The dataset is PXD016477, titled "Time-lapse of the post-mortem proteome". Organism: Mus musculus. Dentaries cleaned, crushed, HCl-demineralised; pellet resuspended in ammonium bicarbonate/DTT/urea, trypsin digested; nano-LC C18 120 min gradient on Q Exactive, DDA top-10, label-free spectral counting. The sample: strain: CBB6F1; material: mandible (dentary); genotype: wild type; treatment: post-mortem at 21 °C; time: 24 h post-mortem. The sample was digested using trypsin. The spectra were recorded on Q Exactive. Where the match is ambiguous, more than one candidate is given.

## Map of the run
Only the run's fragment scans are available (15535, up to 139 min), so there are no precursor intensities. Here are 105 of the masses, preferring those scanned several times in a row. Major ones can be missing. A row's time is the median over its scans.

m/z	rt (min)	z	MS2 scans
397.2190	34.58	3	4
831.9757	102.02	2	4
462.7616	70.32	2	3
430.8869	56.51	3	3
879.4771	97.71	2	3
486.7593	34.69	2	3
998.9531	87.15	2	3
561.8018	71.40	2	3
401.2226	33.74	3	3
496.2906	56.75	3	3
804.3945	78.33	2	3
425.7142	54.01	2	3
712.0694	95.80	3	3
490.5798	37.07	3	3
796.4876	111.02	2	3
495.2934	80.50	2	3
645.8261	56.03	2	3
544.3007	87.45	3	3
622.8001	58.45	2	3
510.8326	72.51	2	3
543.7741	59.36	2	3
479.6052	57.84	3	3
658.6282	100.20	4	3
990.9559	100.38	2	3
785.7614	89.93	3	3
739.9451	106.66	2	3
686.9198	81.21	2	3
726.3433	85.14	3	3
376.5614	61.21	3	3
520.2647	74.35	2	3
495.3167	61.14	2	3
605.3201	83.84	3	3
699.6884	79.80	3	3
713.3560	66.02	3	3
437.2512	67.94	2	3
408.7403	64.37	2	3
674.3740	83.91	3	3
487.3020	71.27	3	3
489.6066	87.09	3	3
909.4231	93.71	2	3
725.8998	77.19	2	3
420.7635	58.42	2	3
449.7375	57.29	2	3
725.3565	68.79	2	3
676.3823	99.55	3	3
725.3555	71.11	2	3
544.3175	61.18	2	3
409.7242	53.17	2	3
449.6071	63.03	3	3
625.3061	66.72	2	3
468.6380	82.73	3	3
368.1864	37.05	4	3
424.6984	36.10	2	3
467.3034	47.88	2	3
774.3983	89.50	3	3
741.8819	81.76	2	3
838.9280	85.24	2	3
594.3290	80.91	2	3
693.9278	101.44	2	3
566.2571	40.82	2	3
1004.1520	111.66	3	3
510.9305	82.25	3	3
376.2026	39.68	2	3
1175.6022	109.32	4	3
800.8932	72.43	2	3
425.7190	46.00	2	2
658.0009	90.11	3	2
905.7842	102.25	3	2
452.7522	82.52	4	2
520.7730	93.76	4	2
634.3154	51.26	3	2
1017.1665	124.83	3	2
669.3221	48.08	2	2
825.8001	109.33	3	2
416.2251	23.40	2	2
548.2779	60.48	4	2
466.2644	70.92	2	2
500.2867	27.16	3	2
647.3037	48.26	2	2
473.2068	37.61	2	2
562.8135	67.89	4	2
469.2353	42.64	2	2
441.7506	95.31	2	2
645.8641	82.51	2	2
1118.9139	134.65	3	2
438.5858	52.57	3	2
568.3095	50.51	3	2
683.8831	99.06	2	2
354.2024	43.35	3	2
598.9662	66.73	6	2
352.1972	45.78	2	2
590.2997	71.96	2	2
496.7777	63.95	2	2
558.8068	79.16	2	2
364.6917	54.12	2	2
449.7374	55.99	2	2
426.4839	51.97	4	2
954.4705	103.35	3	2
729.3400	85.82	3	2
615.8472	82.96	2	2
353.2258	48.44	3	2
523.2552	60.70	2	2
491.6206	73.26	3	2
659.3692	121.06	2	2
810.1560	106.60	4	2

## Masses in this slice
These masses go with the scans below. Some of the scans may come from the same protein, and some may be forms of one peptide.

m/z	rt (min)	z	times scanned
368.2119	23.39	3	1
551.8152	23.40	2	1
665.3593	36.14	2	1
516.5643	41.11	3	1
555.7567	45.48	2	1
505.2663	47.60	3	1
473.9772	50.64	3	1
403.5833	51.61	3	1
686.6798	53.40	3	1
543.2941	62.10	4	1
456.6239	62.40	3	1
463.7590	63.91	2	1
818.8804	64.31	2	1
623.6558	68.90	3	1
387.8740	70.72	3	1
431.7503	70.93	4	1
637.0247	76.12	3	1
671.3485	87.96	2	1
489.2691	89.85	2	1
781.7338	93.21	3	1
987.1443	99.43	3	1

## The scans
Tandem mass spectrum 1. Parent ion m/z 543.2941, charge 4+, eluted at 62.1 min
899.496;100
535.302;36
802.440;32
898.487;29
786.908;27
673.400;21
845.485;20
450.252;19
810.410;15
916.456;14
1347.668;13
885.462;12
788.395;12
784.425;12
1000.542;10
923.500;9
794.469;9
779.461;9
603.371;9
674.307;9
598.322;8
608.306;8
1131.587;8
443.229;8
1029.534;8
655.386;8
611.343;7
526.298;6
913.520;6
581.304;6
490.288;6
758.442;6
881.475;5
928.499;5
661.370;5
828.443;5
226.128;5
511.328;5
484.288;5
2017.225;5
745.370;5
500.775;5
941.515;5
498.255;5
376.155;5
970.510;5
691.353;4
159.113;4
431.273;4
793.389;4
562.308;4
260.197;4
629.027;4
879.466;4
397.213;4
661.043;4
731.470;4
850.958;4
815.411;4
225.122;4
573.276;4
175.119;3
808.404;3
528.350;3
Proposed sequence: (ac)-SLLNKPKSEMTPEELQKR
Chance of being right: 0.99
Assigned peaks:
175.119	y1
431.273	y3
673.400	y5
802.440	y6
899.496	y7
450.252	y7^2
1000.542	y8
500.775	y8^2
1131.587	y9
1347.668	y11
786.908	y13^2
850.958	y14^2
655.386	y5-H2O
784.425	y6-H2O
225.122	b2-H2O

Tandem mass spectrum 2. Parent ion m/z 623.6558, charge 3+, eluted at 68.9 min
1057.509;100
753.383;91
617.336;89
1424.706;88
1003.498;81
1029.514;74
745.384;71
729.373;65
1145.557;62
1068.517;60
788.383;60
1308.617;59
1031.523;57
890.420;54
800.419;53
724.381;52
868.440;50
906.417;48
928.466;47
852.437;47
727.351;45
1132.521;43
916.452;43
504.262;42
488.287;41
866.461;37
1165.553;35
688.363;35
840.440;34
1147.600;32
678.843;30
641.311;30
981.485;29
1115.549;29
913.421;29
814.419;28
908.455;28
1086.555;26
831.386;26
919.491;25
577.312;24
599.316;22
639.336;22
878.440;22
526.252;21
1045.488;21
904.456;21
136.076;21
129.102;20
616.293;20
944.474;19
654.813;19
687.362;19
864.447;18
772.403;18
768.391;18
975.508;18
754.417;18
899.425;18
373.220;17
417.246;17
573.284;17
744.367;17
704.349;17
Proposed sequence: SFVKVYNYNHLMPTR
Chance of being right: 0.99
Assigned peaks:
373.220	y3
504.262	y4
617.336	y5
754.417	y6
868.440	y7
1031.523	y8
1145.557	y9
573.284	y9^2
1308.617	y10
654.813	y10^2
704.349	y11^2
768.391	y12^2
1115.549	b9
788.383	b13-H2O^2
136.076	immonium Y

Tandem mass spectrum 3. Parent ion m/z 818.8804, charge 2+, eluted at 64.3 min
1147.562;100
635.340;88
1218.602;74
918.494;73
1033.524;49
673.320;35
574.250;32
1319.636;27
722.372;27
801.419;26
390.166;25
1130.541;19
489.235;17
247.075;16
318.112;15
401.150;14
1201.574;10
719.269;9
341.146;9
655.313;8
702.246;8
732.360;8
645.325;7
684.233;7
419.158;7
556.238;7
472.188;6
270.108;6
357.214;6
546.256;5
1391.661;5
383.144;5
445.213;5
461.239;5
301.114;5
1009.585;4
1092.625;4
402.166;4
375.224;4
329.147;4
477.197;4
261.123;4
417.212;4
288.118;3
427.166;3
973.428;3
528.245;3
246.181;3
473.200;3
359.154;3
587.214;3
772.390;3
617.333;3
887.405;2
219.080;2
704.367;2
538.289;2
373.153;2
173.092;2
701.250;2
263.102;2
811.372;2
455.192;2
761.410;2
Proposed sequence: MDATANDVPSPYEVK
Chance of being right: 0.95
Assigned peaks:
246.181	y2
375.224	y3
538.289	y4
635.340	y5
722.372	y6
918.494	y8
1033.524	y9
1147.562	y10
1218.602	y11
247.075	b2
318.112	b3
419.158	b4
719.269	b7
357.214	y3-H2O
617.333	y5-H2O
704.367	y6-H2O
801.419	y7-H2O
1130.541	y10-NH3
1201.574	y11-NH3
401.150	b4-H2O
472.188	b5-H2O
587.214	b6-NH3
701.250	b7-H2O
702.246	b7-NH3
219.080	a2
173.092	int(AT)
261.123	int(PY)
270.108	int(DAT-H2O)
288.118	int(DAT)
301.114	int(AND)
329.147	int(NDV)
359.154	int(DATA)
390.166	int(PYE)
477.197	int(SPYE)
489.235	int(PYEV)
574.250	int(PSPYE)
673.320	int(PSPYEV)

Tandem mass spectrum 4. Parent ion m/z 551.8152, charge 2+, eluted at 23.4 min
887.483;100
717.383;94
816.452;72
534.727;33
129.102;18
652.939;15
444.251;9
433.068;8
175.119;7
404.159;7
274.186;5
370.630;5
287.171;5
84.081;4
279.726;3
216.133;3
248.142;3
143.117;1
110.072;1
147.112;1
Proposed sequence: SKAVGEKEVR
Chance of being right: 0.99
Assigned peaks:
175.119	y1
274.186	y2
717.383	y6
816.452	y7
887.483	y8
444.251	y8^2
216.133	b2
287.171	b3
84.081	immonium K-NH3

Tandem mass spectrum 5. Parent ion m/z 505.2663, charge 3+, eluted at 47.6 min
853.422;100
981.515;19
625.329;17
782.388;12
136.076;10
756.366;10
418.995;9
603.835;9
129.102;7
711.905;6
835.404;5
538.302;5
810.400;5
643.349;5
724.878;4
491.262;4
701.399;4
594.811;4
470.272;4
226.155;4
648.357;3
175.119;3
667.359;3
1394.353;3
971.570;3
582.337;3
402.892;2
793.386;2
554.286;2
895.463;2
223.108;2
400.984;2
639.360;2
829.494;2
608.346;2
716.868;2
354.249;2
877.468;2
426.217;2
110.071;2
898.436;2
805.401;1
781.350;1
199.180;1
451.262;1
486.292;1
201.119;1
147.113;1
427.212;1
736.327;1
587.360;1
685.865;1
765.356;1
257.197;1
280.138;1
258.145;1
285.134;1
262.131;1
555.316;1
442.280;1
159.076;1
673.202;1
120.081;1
Proposed sequence: GSYPKKPMSSYLR
Chance of being right: 0.99
Assigned peaks:
175.119	y1
451.262	y3
538.302	y4
625.329	y5
756.366	y6
853.422	y7
427.212	y7^2
981.515	y8
491.262	y8^2
555.316	y9^2
603.835	y10^2
402.892	y10^3
835.404	y7-H2O
643.349	b6-H2O
226.155	int(PK)
257.197	int(KK)
354.249	int(PKK)
582.337	int(PKKPM)
136.076	immonium Y

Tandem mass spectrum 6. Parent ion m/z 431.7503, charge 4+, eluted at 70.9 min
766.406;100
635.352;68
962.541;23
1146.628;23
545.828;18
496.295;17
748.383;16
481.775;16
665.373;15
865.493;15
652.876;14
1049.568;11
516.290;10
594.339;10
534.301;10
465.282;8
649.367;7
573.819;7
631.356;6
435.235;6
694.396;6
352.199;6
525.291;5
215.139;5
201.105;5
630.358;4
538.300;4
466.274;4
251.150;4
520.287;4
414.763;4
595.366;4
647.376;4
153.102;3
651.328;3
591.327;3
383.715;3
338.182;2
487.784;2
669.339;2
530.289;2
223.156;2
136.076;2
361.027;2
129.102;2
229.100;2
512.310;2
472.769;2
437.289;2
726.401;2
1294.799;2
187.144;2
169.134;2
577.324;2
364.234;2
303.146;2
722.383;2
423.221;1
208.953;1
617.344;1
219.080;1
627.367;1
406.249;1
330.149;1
Proposed sequence: ITIHLPSPVTAQKYR
Chance of being right: 0.99
Assigned peaks:
338.182	y2
466.274	y3
594.339	y4
665.373	y5
383.715	y6^2
865.493	y7
962.541	y8
481.775	y8^2
1049.568	y9
525.291	y9^2
1146.628	y10
573.819	y10^2
630.358	y11^2
215.139	b2
465.282	b4
472.769	y8-H2O^2
516.290	y9-H2O^2
187.144	a2
437.289	a4
223.156	int(IH-CO)
251.150	int(IH)
352.199	int(TIH)
364.234	int(IHL)
435.235	int(HLPS)
136.076	immonium Y

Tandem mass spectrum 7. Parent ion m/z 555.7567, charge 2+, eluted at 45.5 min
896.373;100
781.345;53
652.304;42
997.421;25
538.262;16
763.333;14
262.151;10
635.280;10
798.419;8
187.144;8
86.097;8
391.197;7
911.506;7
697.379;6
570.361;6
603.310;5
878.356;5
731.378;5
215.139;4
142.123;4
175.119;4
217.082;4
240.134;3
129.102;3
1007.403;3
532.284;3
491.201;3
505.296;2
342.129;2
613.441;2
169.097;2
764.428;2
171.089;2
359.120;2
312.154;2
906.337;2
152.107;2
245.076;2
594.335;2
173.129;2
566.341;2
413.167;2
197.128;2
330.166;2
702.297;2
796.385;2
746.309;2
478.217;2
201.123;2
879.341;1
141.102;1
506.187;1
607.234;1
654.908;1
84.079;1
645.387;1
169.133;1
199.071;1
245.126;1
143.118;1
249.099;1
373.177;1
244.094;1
Proposed sequence: LTDENFESR
Chance of being right: 0.99
Assigned peaks:
175.119	y1
262.151	y2
391.197	y3
538.262	y4
652.304	y5
781.345	y6
896.373	y7
997.421	y8
215.139	b2
330.166	b3
245.126	y2-NH3
635.280	y5-NH3
763.333	y6-H2O
878.356	y7-H2O
879.341	y7-NH3
197.128	b2-H2O
312.154	b3-H2O
187.144	a2
199.071	int(TD-H2O)
217.082	int(TD)
244.094	int(EN)
245.076	int(DE)
359.120	int(DEN)
506.187	int(DENF)
86.097	immonium L/I

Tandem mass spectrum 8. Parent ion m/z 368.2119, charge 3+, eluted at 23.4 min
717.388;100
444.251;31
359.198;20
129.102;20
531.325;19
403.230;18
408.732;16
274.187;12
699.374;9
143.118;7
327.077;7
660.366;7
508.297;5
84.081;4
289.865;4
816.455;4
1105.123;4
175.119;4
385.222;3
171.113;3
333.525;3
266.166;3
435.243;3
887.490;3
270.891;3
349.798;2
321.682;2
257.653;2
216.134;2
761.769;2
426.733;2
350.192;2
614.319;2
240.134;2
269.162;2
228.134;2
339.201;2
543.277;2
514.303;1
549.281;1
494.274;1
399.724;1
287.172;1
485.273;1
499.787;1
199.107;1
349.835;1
The same neutral mass as scan 4, at another charge and at about the same time. Shared peaks include that scan's b2, b3, y1, y2, y6, y7, y8 and y8^2.
Proposed sequence: SKAVGEKEVR
Chance of being right: 0.99
Assigned peaks:
175.119	y1
274.187	y2
403.230	y3
531.325	y4
266.166	y4^2
660.366	y5
717.388	y6
359.198	y6^2
816.455	y7
408.732	y7^2
887.490	y8
444.251	y8^2
508.297	y9^2
339.201	y9^3
216.134	b2
287.172	b3
385.222	y3-H2O
514.303	y4-NH3
257.653	y4-NH3^2
321.682	y5-H2O^2
699.374	y6-H2O
350.192	y6-H2O^2
399.724	y7-H2O^2
435.243	y8-H2O^2
499.787	y9-NH3^2
199.107	b2-NH3
269.162	b3-H2O
143.118	int(AV-CO)
171.113	int(AV)
228.134	int(AVG)
84.081	immonium K-NH3

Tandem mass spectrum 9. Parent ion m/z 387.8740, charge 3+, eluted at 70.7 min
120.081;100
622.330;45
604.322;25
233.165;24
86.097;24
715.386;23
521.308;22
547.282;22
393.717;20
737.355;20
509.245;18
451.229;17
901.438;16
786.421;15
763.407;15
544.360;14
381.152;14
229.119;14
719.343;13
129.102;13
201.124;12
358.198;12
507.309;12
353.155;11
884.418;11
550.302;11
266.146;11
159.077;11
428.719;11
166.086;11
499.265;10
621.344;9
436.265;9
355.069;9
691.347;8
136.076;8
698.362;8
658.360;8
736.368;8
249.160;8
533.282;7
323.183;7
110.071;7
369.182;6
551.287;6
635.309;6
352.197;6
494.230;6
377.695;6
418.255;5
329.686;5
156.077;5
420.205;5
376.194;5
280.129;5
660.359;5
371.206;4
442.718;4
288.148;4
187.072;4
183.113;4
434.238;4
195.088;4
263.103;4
Proposed sequence: FLDAGHKLNF
Chance of being right: 0.99
Assigned peaks:
166.086	y1
280.129	y2
521.308	y4
658.360	y5
329.686	y5^2
715.386	y6
358.198	y6^2
786.421	y7
393.717	y7^2
451.229	y8^2
263.103	y2-NH3
698.362	y6-NH3
884.418	y8-NH3
442.718	y8-NH3^2
499.265	y9-NH3^2
233.165	a2
159.077	int(DA-CO)
187.072	int(DA)
195.088	int(GH)
201.124	int(LD-CO)
229.119	int(LD)
323.183	int(GHK)
381.152	int(DAGH)
436.265	int(GHKL)
86.097	immonium L/I
110.071	immonium H
120.081	immonium F

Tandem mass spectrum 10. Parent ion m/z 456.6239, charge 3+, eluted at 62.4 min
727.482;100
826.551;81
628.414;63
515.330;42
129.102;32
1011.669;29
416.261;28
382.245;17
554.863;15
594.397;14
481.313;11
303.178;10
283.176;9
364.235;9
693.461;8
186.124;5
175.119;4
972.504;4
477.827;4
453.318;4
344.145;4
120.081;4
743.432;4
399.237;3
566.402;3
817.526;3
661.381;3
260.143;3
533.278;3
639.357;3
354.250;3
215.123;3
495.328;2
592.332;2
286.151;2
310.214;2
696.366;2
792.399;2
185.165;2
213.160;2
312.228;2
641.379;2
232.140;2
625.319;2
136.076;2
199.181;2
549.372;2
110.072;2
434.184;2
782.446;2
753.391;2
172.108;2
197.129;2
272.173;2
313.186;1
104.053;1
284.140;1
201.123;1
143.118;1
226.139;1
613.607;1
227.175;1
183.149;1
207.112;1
Proposed sequence: MKPGKVVLVLAGR
Chance of being right: 0.99
Assigned peaks:
175.119	y1
232.140	y2
303.178	y3
416.261	y4
515.330	y5
628.414	y6
727.482	y7
826.551	y8
477.827	y9^2
1011.669	y10
554.863	y11^2
260.143	b2
641.379	b6
286.151	y3-NH3
399.237	y4-NH3
185.165	int(VL-CO)
186.124	int(GK)
213.160	int(VL)
283.176	int(KPG)
312.228	int(VVL)
382.245	int(PGKV)
481.313	int(PGKVV)
594.397	int(PGKVVL)
104.053	immonium M

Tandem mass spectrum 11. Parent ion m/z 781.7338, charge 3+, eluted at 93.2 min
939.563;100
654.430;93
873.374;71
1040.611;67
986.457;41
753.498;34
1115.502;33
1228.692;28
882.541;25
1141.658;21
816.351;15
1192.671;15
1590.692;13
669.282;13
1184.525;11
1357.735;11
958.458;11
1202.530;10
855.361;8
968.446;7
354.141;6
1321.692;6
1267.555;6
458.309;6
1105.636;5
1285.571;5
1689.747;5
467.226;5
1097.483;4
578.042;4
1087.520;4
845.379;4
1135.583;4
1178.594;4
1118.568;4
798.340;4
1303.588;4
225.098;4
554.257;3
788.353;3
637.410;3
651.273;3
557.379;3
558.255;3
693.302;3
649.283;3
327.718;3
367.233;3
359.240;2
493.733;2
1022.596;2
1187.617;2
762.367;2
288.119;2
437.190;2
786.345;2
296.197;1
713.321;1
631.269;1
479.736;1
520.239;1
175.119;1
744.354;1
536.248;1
Proposed sequence: SHELSDFGLESTTGEVPVVAIR
Chance of being right: 0.98
Assigned peaks:
175.119	y1
359.240	y3
458.309	y4
557.379	y5
654.430	y6
327.718	y6^2
753.498	y7
882.541	y8
939.563	y9
1040.611	y10
1141.658	y11
1228.692	y12
1357.735	y13
225.098	b2
354.141	b3
467.226	b4
554.257	b5
669.282	b6
816.351	b7
873.374	b8
437.190	b8^2
986.457	b9
493.733	b9^2
1115.502	b10
558.255	b10^2
1202.530	b11
1303.588	b12
1590.692	b15
1689.747	b16
845.379	b16^2
1022.596	y10-H2O
536.248	b5-H2O
651.273	b6-H2O
798.340	b7-H2O
855.361	b8-H2O
968.446	b9-H2O
1097.483	b10-H2O
1184.525	b11-H2O
1285.571	b12-H2O
788.353	a7
958.458	a9
288.119	int(TGE)
296.197	int(VPV)
367.233	int(PVVA)

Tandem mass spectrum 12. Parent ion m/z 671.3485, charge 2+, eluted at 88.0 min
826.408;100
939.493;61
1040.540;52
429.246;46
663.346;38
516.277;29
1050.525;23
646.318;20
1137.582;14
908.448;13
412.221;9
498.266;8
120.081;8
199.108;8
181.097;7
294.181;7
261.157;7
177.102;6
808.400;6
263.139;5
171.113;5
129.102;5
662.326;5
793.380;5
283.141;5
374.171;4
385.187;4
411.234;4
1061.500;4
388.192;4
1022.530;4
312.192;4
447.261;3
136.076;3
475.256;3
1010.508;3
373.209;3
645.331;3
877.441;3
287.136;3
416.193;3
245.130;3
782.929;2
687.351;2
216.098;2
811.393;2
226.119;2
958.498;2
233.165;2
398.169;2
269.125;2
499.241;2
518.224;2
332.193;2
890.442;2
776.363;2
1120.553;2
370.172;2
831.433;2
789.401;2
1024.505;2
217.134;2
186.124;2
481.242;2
Proposed sequence: GFPTIYFSPANK
Chance of being right: 0.99
Assigned peaks:
261.157	y2
332.193	y3
429.246	y4
663.346	y6
939.493	y8
1040.540	y9
1137.582	y10
516.277	b5
826.408	b7
1010.508	b9
129.102	y1-H2O
411.234	y4-H2O
412.221	y4-NH3
645.331	y6-H2O
646.318	y6-NH3
1022.530	y9-H2O
1120.553	y10-NH3
385.187	b4-H2O
498.266	b5-H2O
808.400	b7-H2O
177.102	a2
171.113	int(PT-CO)
181.097	int(PT-H2O)
199.108	int(PT)
217.134	int(FP-CO)
245.130	int(FP)
283.141	int(PAN)
294.181	int(PTI-H2O)
312.192	int(PTI)
370.172	int(SPAN)
398.169	int(YFS)
475.256	int(PTIY)
120.081	immonium F
136.076	immonium Y

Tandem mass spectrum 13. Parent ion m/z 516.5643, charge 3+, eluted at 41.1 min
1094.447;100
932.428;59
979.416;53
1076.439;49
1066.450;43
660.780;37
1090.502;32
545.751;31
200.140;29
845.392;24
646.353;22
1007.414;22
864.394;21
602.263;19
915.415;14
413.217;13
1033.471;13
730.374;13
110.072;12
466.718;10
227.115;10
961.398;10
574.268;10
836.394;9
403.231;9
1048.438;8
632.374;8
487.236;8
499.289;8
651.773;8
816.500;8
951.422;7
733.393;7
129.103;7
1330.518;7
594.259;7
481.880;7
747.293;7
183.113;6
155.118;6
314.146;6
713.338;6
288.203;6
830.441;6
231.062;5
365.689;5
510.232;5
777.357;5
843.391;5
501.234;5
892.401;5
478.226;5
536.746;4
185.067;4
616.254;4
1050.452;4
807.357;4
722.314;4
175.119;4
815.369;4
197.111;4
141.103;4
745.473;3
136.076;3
Proposed sequence: NIDDGTSDRPYSHA
Chance of being right: 0.99
Assigned peaks:
227.115	y2
314.146	y3
574.268	y5
730.374	y6
365.689	y6^2
845.392	y7
932.428	y8
466.718	y8^2
1033.471	y9
1090.502	y10
545.751	y10^2
660.780	y12^2
616.254	b6
713.338	y6-NH3
915.415	y8-NH3
536.746	y10-H2O^2
594.259	y11-H2O^2
651.773	y12-H2O^2
200.140	a2
110.072	immonium H
136.076	immonium Y

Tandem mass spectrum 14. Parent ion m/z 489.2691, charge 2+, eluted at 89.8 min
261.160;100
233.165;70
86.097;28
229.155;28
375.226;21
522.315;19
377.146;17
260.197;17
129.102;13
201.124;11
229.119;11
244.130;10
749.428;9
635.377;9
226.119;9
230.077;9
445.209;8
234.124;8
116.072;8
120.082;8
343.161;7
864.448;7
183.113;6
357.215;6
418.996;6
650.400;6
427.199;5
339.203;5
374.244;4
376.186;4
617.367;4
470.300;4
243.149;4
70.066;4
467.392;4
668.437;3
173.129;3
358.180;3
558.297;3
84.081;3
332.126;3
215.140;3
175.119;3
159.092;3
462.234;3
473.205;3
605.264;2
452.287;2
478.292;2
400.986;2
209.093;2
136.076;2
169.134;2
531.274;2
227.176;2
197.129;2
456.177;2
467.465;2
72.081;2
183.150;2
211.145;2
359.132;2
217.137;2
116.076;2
Proposed sequence: LDNFLDKL
Chance of being right: 0.98
Assigned peaks:
260.197	y2
375.226	y3
635.377	y5
749.428	y6
864.448	y7
229.119	b2
343.161	b3
357.215	y3-H2O
470.300	y4-H2O
617.367	y5-H2O
473.205	b4-NH3
201.124	a2
376.186	int(FLD)
377.146	int(DNF)
84.081	immonium K-NH3
86.097	immonium L/I
120.082	immonium F

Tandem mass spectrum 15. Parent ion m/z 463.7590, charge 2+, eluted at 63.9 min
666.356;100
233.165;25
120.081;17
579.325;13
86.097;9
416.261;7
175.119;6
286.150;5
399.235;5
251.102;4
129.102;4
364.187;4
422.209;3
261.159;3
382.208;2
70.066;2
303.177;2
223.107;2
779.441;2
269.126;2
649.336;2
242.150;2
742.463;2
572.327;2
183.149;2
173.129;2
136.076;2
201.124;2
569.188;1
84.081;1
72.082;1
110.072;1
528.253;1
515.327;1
Proposed sequence: FISYLQR
Chance of being right: 0.99
Assigned peaks:
175.119	y1
303.177	y2
416.261	y3
579.325	y4
666.356	y5
779.441	y6
261.159	b2
286.150	y2-NH3
399.235	y3-NH3
649.336	y5-NH3
233.165	a2
173.129	int(IS-CO)
201.124	int(IS)
223.107	int(SY-CO)
242.150	int(LQ)
251.102	int(SY)
364.187	int(ISY)
86.097	immonium L/I
120.081	immonium F
136.076	immonium Y

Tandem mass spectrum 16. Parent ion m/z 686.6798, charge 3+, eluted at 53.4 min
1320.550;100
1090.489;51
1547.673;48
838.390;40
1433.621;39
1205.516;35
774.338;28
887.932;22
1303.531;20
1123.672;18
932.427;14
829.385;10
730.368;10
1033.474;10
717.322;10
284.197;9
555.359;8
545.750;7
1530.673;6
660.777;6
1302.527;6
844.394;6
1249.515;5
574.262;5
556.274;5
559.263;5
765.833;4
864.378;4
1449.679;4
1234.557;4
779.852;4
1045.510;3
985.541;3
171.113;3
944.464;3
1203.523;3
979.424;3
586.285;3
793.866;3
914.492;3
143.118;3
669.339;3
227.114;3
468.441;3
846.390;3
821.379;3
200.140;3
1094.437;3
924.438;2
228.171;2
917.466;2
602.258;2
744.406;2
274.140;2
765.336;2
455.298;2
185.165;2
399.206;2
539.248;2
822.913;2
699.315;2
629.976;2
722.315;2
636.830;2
Compared with scan 13, the neutral mass is about 510.35 Da heavier. Recurring here: that scan's y2, y5, y6, y8, y9, y10, y10^2 and y12^2.
Proposed sequence: AVIVKNIDDGTSDRPYSHA
Chance of being right: 0.99
Assigned peaks:
227.114	y2
574.262	y5
730.368	y6
932.427	y8
1033.474	y9
1090.489	y10
545.750	y10^2
1205.516	y11
1320.550	y12
660.777	y12^2
1433.621	y13
717.322	y13^2
1547.673	y14
774.338	y14^2
838.390	y15^2
887.932	y16^2
944.464	y17^2
629.976	y17^3
171.113	b2
284.197	b3
1302.527	y12-H2O
1303.531	y12-NH3
765.336	y14-H2O^2
765.833	y14-NH3^2
829.385	y15-H2O^2
143.118	a2
228.171	int(VK)
455.298	int(IVKN)

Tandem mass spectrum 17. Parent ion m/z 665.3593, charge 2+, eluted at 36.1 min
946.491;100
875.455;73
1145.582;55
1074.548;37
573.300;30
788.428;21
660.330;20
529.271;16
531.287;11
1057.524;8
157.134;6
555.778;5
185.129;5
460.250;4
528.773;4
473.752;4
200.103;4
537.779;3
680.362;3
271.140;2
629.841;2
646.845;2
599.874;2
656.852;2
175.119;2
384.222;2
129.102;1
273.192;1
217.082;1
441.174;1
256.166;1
Proposed sequence: AIAQASKEAGVER
Chance of being right: 0.99
Assigned peaks:
175.119	y1
460.250	y4
531.287	y5
660.330	y6
788.428	y7
875.455	y8
946.491	y9
473.752	y9^2
1074.548	y10
537.779	y10^2
1145.582	y11
573.300	y11^2
629.841	y12^2
185.129	b2
256.166	b3
384.222	b4
1057.524	y10-NH3
528.773	y10-H2O^2
529.271	y10-NH3^2
157.134	a2
656.852	p-NH3^2
200.103	int(AQ)
271.140	int(AQA)

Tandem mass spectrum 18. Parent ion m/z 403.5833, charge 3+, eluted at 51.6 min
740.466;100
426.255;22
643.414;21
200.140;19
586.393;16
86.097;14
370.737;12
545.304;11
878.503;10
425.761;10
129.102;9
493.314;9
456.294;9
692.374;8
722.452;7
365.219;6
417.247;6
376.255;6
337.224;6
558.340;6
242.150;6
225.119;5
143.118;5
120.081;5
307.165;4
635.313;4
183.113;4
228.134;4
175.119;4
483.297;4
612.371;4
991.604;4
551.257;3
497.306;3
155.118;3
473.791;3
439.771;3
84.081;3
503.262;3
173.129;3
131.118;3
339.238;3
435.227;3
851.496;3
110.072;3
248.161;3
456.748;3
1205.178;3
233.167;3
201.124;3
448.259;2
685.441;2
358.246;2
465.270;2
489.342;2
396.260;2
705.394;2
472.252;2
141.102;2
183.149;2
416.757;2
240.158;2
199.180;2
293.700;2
Proposed sequence: NIIQPGPIKTK
Chance of being right: 0.99
Assigned peaks:
248.161	y2
376.255	y3
489.342	y4
586.393	y5
293.700	y5^2
643.414	y6
740.466	y7
370.737	y7^2
228.134	b2
129.102	y1-H2O
358.246	y3-H2O
722.452	y7-H2O
851.496	y8-NH3
425.761	y8-H2O^2
426.255	y8-NH3^2
200.140	a2
242.150	int(IQ)
339.238	int(PIK)
365.219	int(PGPI)
396.260	int(GPIK)
493.314	int(PGPIK)
84.081	immonium K-NH3
86.097	immonium L/I

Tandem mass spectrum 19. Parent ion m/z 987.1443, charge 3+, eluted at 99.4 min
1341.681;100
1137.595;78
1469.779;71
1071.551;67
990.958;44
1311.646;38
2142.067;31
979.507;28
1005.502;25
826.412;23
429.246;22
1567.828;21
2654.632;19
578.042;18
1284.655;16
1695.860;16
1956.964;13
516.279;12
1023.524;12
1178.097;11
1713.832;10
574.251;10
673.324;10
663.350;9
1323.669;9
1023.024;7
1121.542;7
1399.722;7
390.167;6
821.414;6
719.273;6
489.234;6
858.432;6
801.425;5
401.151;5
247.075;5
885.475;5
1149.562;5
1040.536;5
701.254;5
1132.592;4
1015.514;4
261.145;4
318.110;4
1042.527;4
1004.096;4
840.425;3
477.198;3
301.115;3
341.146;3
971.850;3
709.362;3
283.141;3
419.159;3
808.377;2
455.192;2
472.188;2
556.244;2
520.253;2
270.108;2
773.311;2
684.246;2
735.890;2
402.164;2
Compared with scan 3, this peptide measures about 1322.66 Da heavier. The peaks in common include scan 3's b2, b3, b4 and b7.
Proposed sequence: MDATANDVPSPYEVKGFPTIYFSPANK
Chance of being right: 0.99
Assigned peaks:
429.246	y4
516.279	y5
663.350	y6
826.412	y7
1040.536	y9
1137.595	y10
1284.655	y11
1341.681	y12
1469.779	y13
979.507	y17^2
1023.024	y18^2
2142.067	y19
1071.551	y19^2
247.075	b2
318.110	b3
419.159	b4
719.273	b7
1023.524	y9-NH3
1323.669	y12-H2O
401.151	b4-H2O
472.188	b5-H2O
701.254	b7-H2O
283.141	int(PAN)
301.115	int(AND)
390.167	int(PYE)
402.164	int(TAND)
477.198	int(SPYE)
489.234	int(PYEV)
574.251	int(PSPYE)
673.324	int(PSPYEV)

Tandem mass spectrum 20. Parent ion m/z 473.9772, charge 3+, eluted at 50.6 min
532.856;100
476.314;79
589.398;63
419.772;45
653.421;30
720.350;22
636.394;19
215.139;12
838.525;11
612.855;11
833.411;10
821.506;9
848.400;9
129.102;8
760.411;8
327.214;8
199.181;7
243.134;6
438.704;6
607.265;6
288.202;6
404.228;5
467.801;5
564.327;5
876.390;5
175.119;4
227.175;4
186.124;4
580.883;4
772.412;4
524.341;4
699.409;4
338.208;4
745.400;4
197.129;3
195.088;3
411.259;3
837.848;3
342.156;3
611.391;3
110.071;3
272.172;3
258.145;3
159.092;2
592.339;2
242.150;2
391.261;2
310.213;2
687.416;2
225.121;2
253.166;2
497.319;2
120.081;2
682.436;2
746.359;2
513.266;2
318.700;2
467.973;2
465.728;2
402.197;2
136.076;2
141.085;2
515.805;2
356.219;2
Proposed sequence: ELILLGKPKRPR
Chance of being right: 0.99
Assigned peaks:
175.119	y1
272.172	y2
653.421	y5
327.214	y5^2
391.261	y6^2
419.772	y7^2
476.314	y8^2
532.856	y9^2
589.398	y10^2
243.134	b2
356.219	b3
636.394	y5-NH3
318.700	y5-NH3^2
821.506	y7-NH3
411.259	y7-NH3^2
467.801	y8-NH3^2
524.341	y9-NH3^2
580.883	y10-NH3^2
225.121	b2-H2O
338.208	b3-H2O
215.139	a2
467.973	p-H2O^3
186.124	int(GK)
199.181	int(LI-CO)
227.175	int(LI)

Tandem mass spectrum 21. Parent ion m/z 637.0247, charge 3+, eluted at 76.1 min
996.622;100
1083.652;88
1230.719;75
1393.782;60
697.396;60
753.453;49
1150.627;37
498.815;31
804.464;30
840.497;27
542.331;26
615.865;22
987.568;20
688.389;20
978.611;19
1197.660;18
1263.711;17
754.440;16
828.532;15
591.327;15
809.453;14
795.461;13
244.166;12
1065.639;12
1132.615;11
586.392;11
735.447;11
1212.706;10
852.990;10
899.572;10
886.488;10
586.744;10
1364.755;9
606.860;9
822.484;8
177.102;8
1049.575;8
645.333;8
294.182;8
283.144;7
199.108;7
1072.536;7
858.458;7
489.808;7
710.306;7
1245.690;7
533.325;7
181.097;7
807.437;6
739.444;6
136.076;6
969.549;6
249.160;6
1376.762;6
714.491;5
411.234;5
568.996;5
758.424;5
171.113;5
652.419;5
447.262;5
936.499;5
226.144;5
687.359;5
Against scan 12, the neutral mass is about 567.37 Da heavier. Moved by the same mass: scan 12's y2 to 828.532 (y7 here), y3 to 899.572 (y8 here), y4 to 996.622 (y9 here), y6 to 1230.719 (y11 here).
Proposed sequence: GFPTIYFSPANKKLTPK
Chance of being right: 0.99
Assigned peaks:
244.166	y2
586.392	y5
714.491	y6
828.532	y7
899.572	y8
996.622	y9
498.815	y9^2
1083.652	y10
542.331	y10^2
1230.719	y11
615.865	y11^2
1393.782	y12
697.396	y12^2
804.464	y14^2
852.990	y15^2
568.996	y15^3
978.611	y9-H2O
489.808	y9-H2O^2
1065.639	y10-H2O
533.325	y10-H2O^2
1212.706	y11-H2O
606.860	y11-H2O^2
1376.762	y12-NH3
688.389	y12-H2O^2
795.461	y14-H2O^2
177.102	a2
171.113	int(PT-CO)
181.097	int(PT-H2O)
199.108	int(PT)
411.234	int(PANK)
652.419	int(PANKKL)
136.076	immonium Y

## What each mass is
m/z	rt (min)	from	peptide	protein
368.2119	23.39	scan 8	SKAVGEKEVR	Ndufa9
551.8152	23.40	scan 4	SKAVGEKEVR	Ndufa9
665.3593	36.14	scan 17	AIAQASKEAGVER	Ndufa9
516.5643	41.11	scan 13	NIDDGTSDRPYSHA	Rpl27
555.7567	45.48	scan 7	LTDENFESR	Pdia3
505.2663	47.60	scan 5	GSYPKKPMSSYLR	Tfam
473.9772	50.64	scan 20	ELILLGKPKRPR	Tfam
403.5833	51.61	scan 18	NIIQPGPIKTK	Decr1
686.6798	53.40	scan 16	AVIVKNIDDGTSDRPYSHA	Rpl27
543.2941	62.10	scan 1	(ac)-SLLNKPKSEMTPEELQKR	Snrpd2
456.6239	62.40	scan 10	MKPGKVVLVLAGR	Rpl27
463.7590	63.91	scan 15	FISYLQR	Pdia3
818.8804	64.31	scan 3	MDATANDVPSPYEVK	Pdia3
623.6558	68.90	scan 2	SFVKVYNYNHLMPTR	Rpl27
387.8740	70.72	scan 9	FLDAGHKLNF	Pdia3
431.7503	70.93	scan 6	ITIHLPSPVTAQKYR	Eef2
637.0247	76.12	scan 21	GFPTIYFSPANKKLTPK	Pdia3
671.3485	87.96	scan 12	GFPTIYFSPANK	Pdia3
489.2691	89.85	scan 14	LDNFLDKL	Eef2
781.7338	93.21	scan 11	SHELSDFGLESTTGEVPVVAIR	Pdia3
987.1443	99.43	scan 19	MDATANDVPSPYEVKGFPTIYFSPANK	Pdia3

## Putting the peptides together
- Scans 2, 10, 13 and 16: 4 peptides of Large ribosomal subunit protein eL27 (Rpl27, P61358). These scans cover residues 5-17, 23-41 and 70-84 of its 136 residues.
- Scans 3, 7, 9, 11, 12, 15, 19 and 21: 8 peptides of Protein disulfide-isomerase A3 (Pdia3, P27773). These scans cover residues 30-38, 290-299, 308-329, 434-465 and 476-482 of its 505 residues.
- Scans 4, 8 and 17: 2 peptides of NADH dehydrogenase [ubiquinone] 1 alpha subcomplex subunit 9, mitochondrial (Ndufa9, Q9DC69). These scans cover residues 151-163 and 183-192 of its 377 residues.
- Scans 5 and 20: 2 peptides of Transcription factor A, mitochondrial (Tfam, P40630). These scans cover residues 46-58 and 147-158 of its 243 residues.
- Scans 6 and 14: 2 peptides of Elongation factor 2 (Eef2, P58252). These scans cover residues 354-368 and 851-858 of its 858 residues.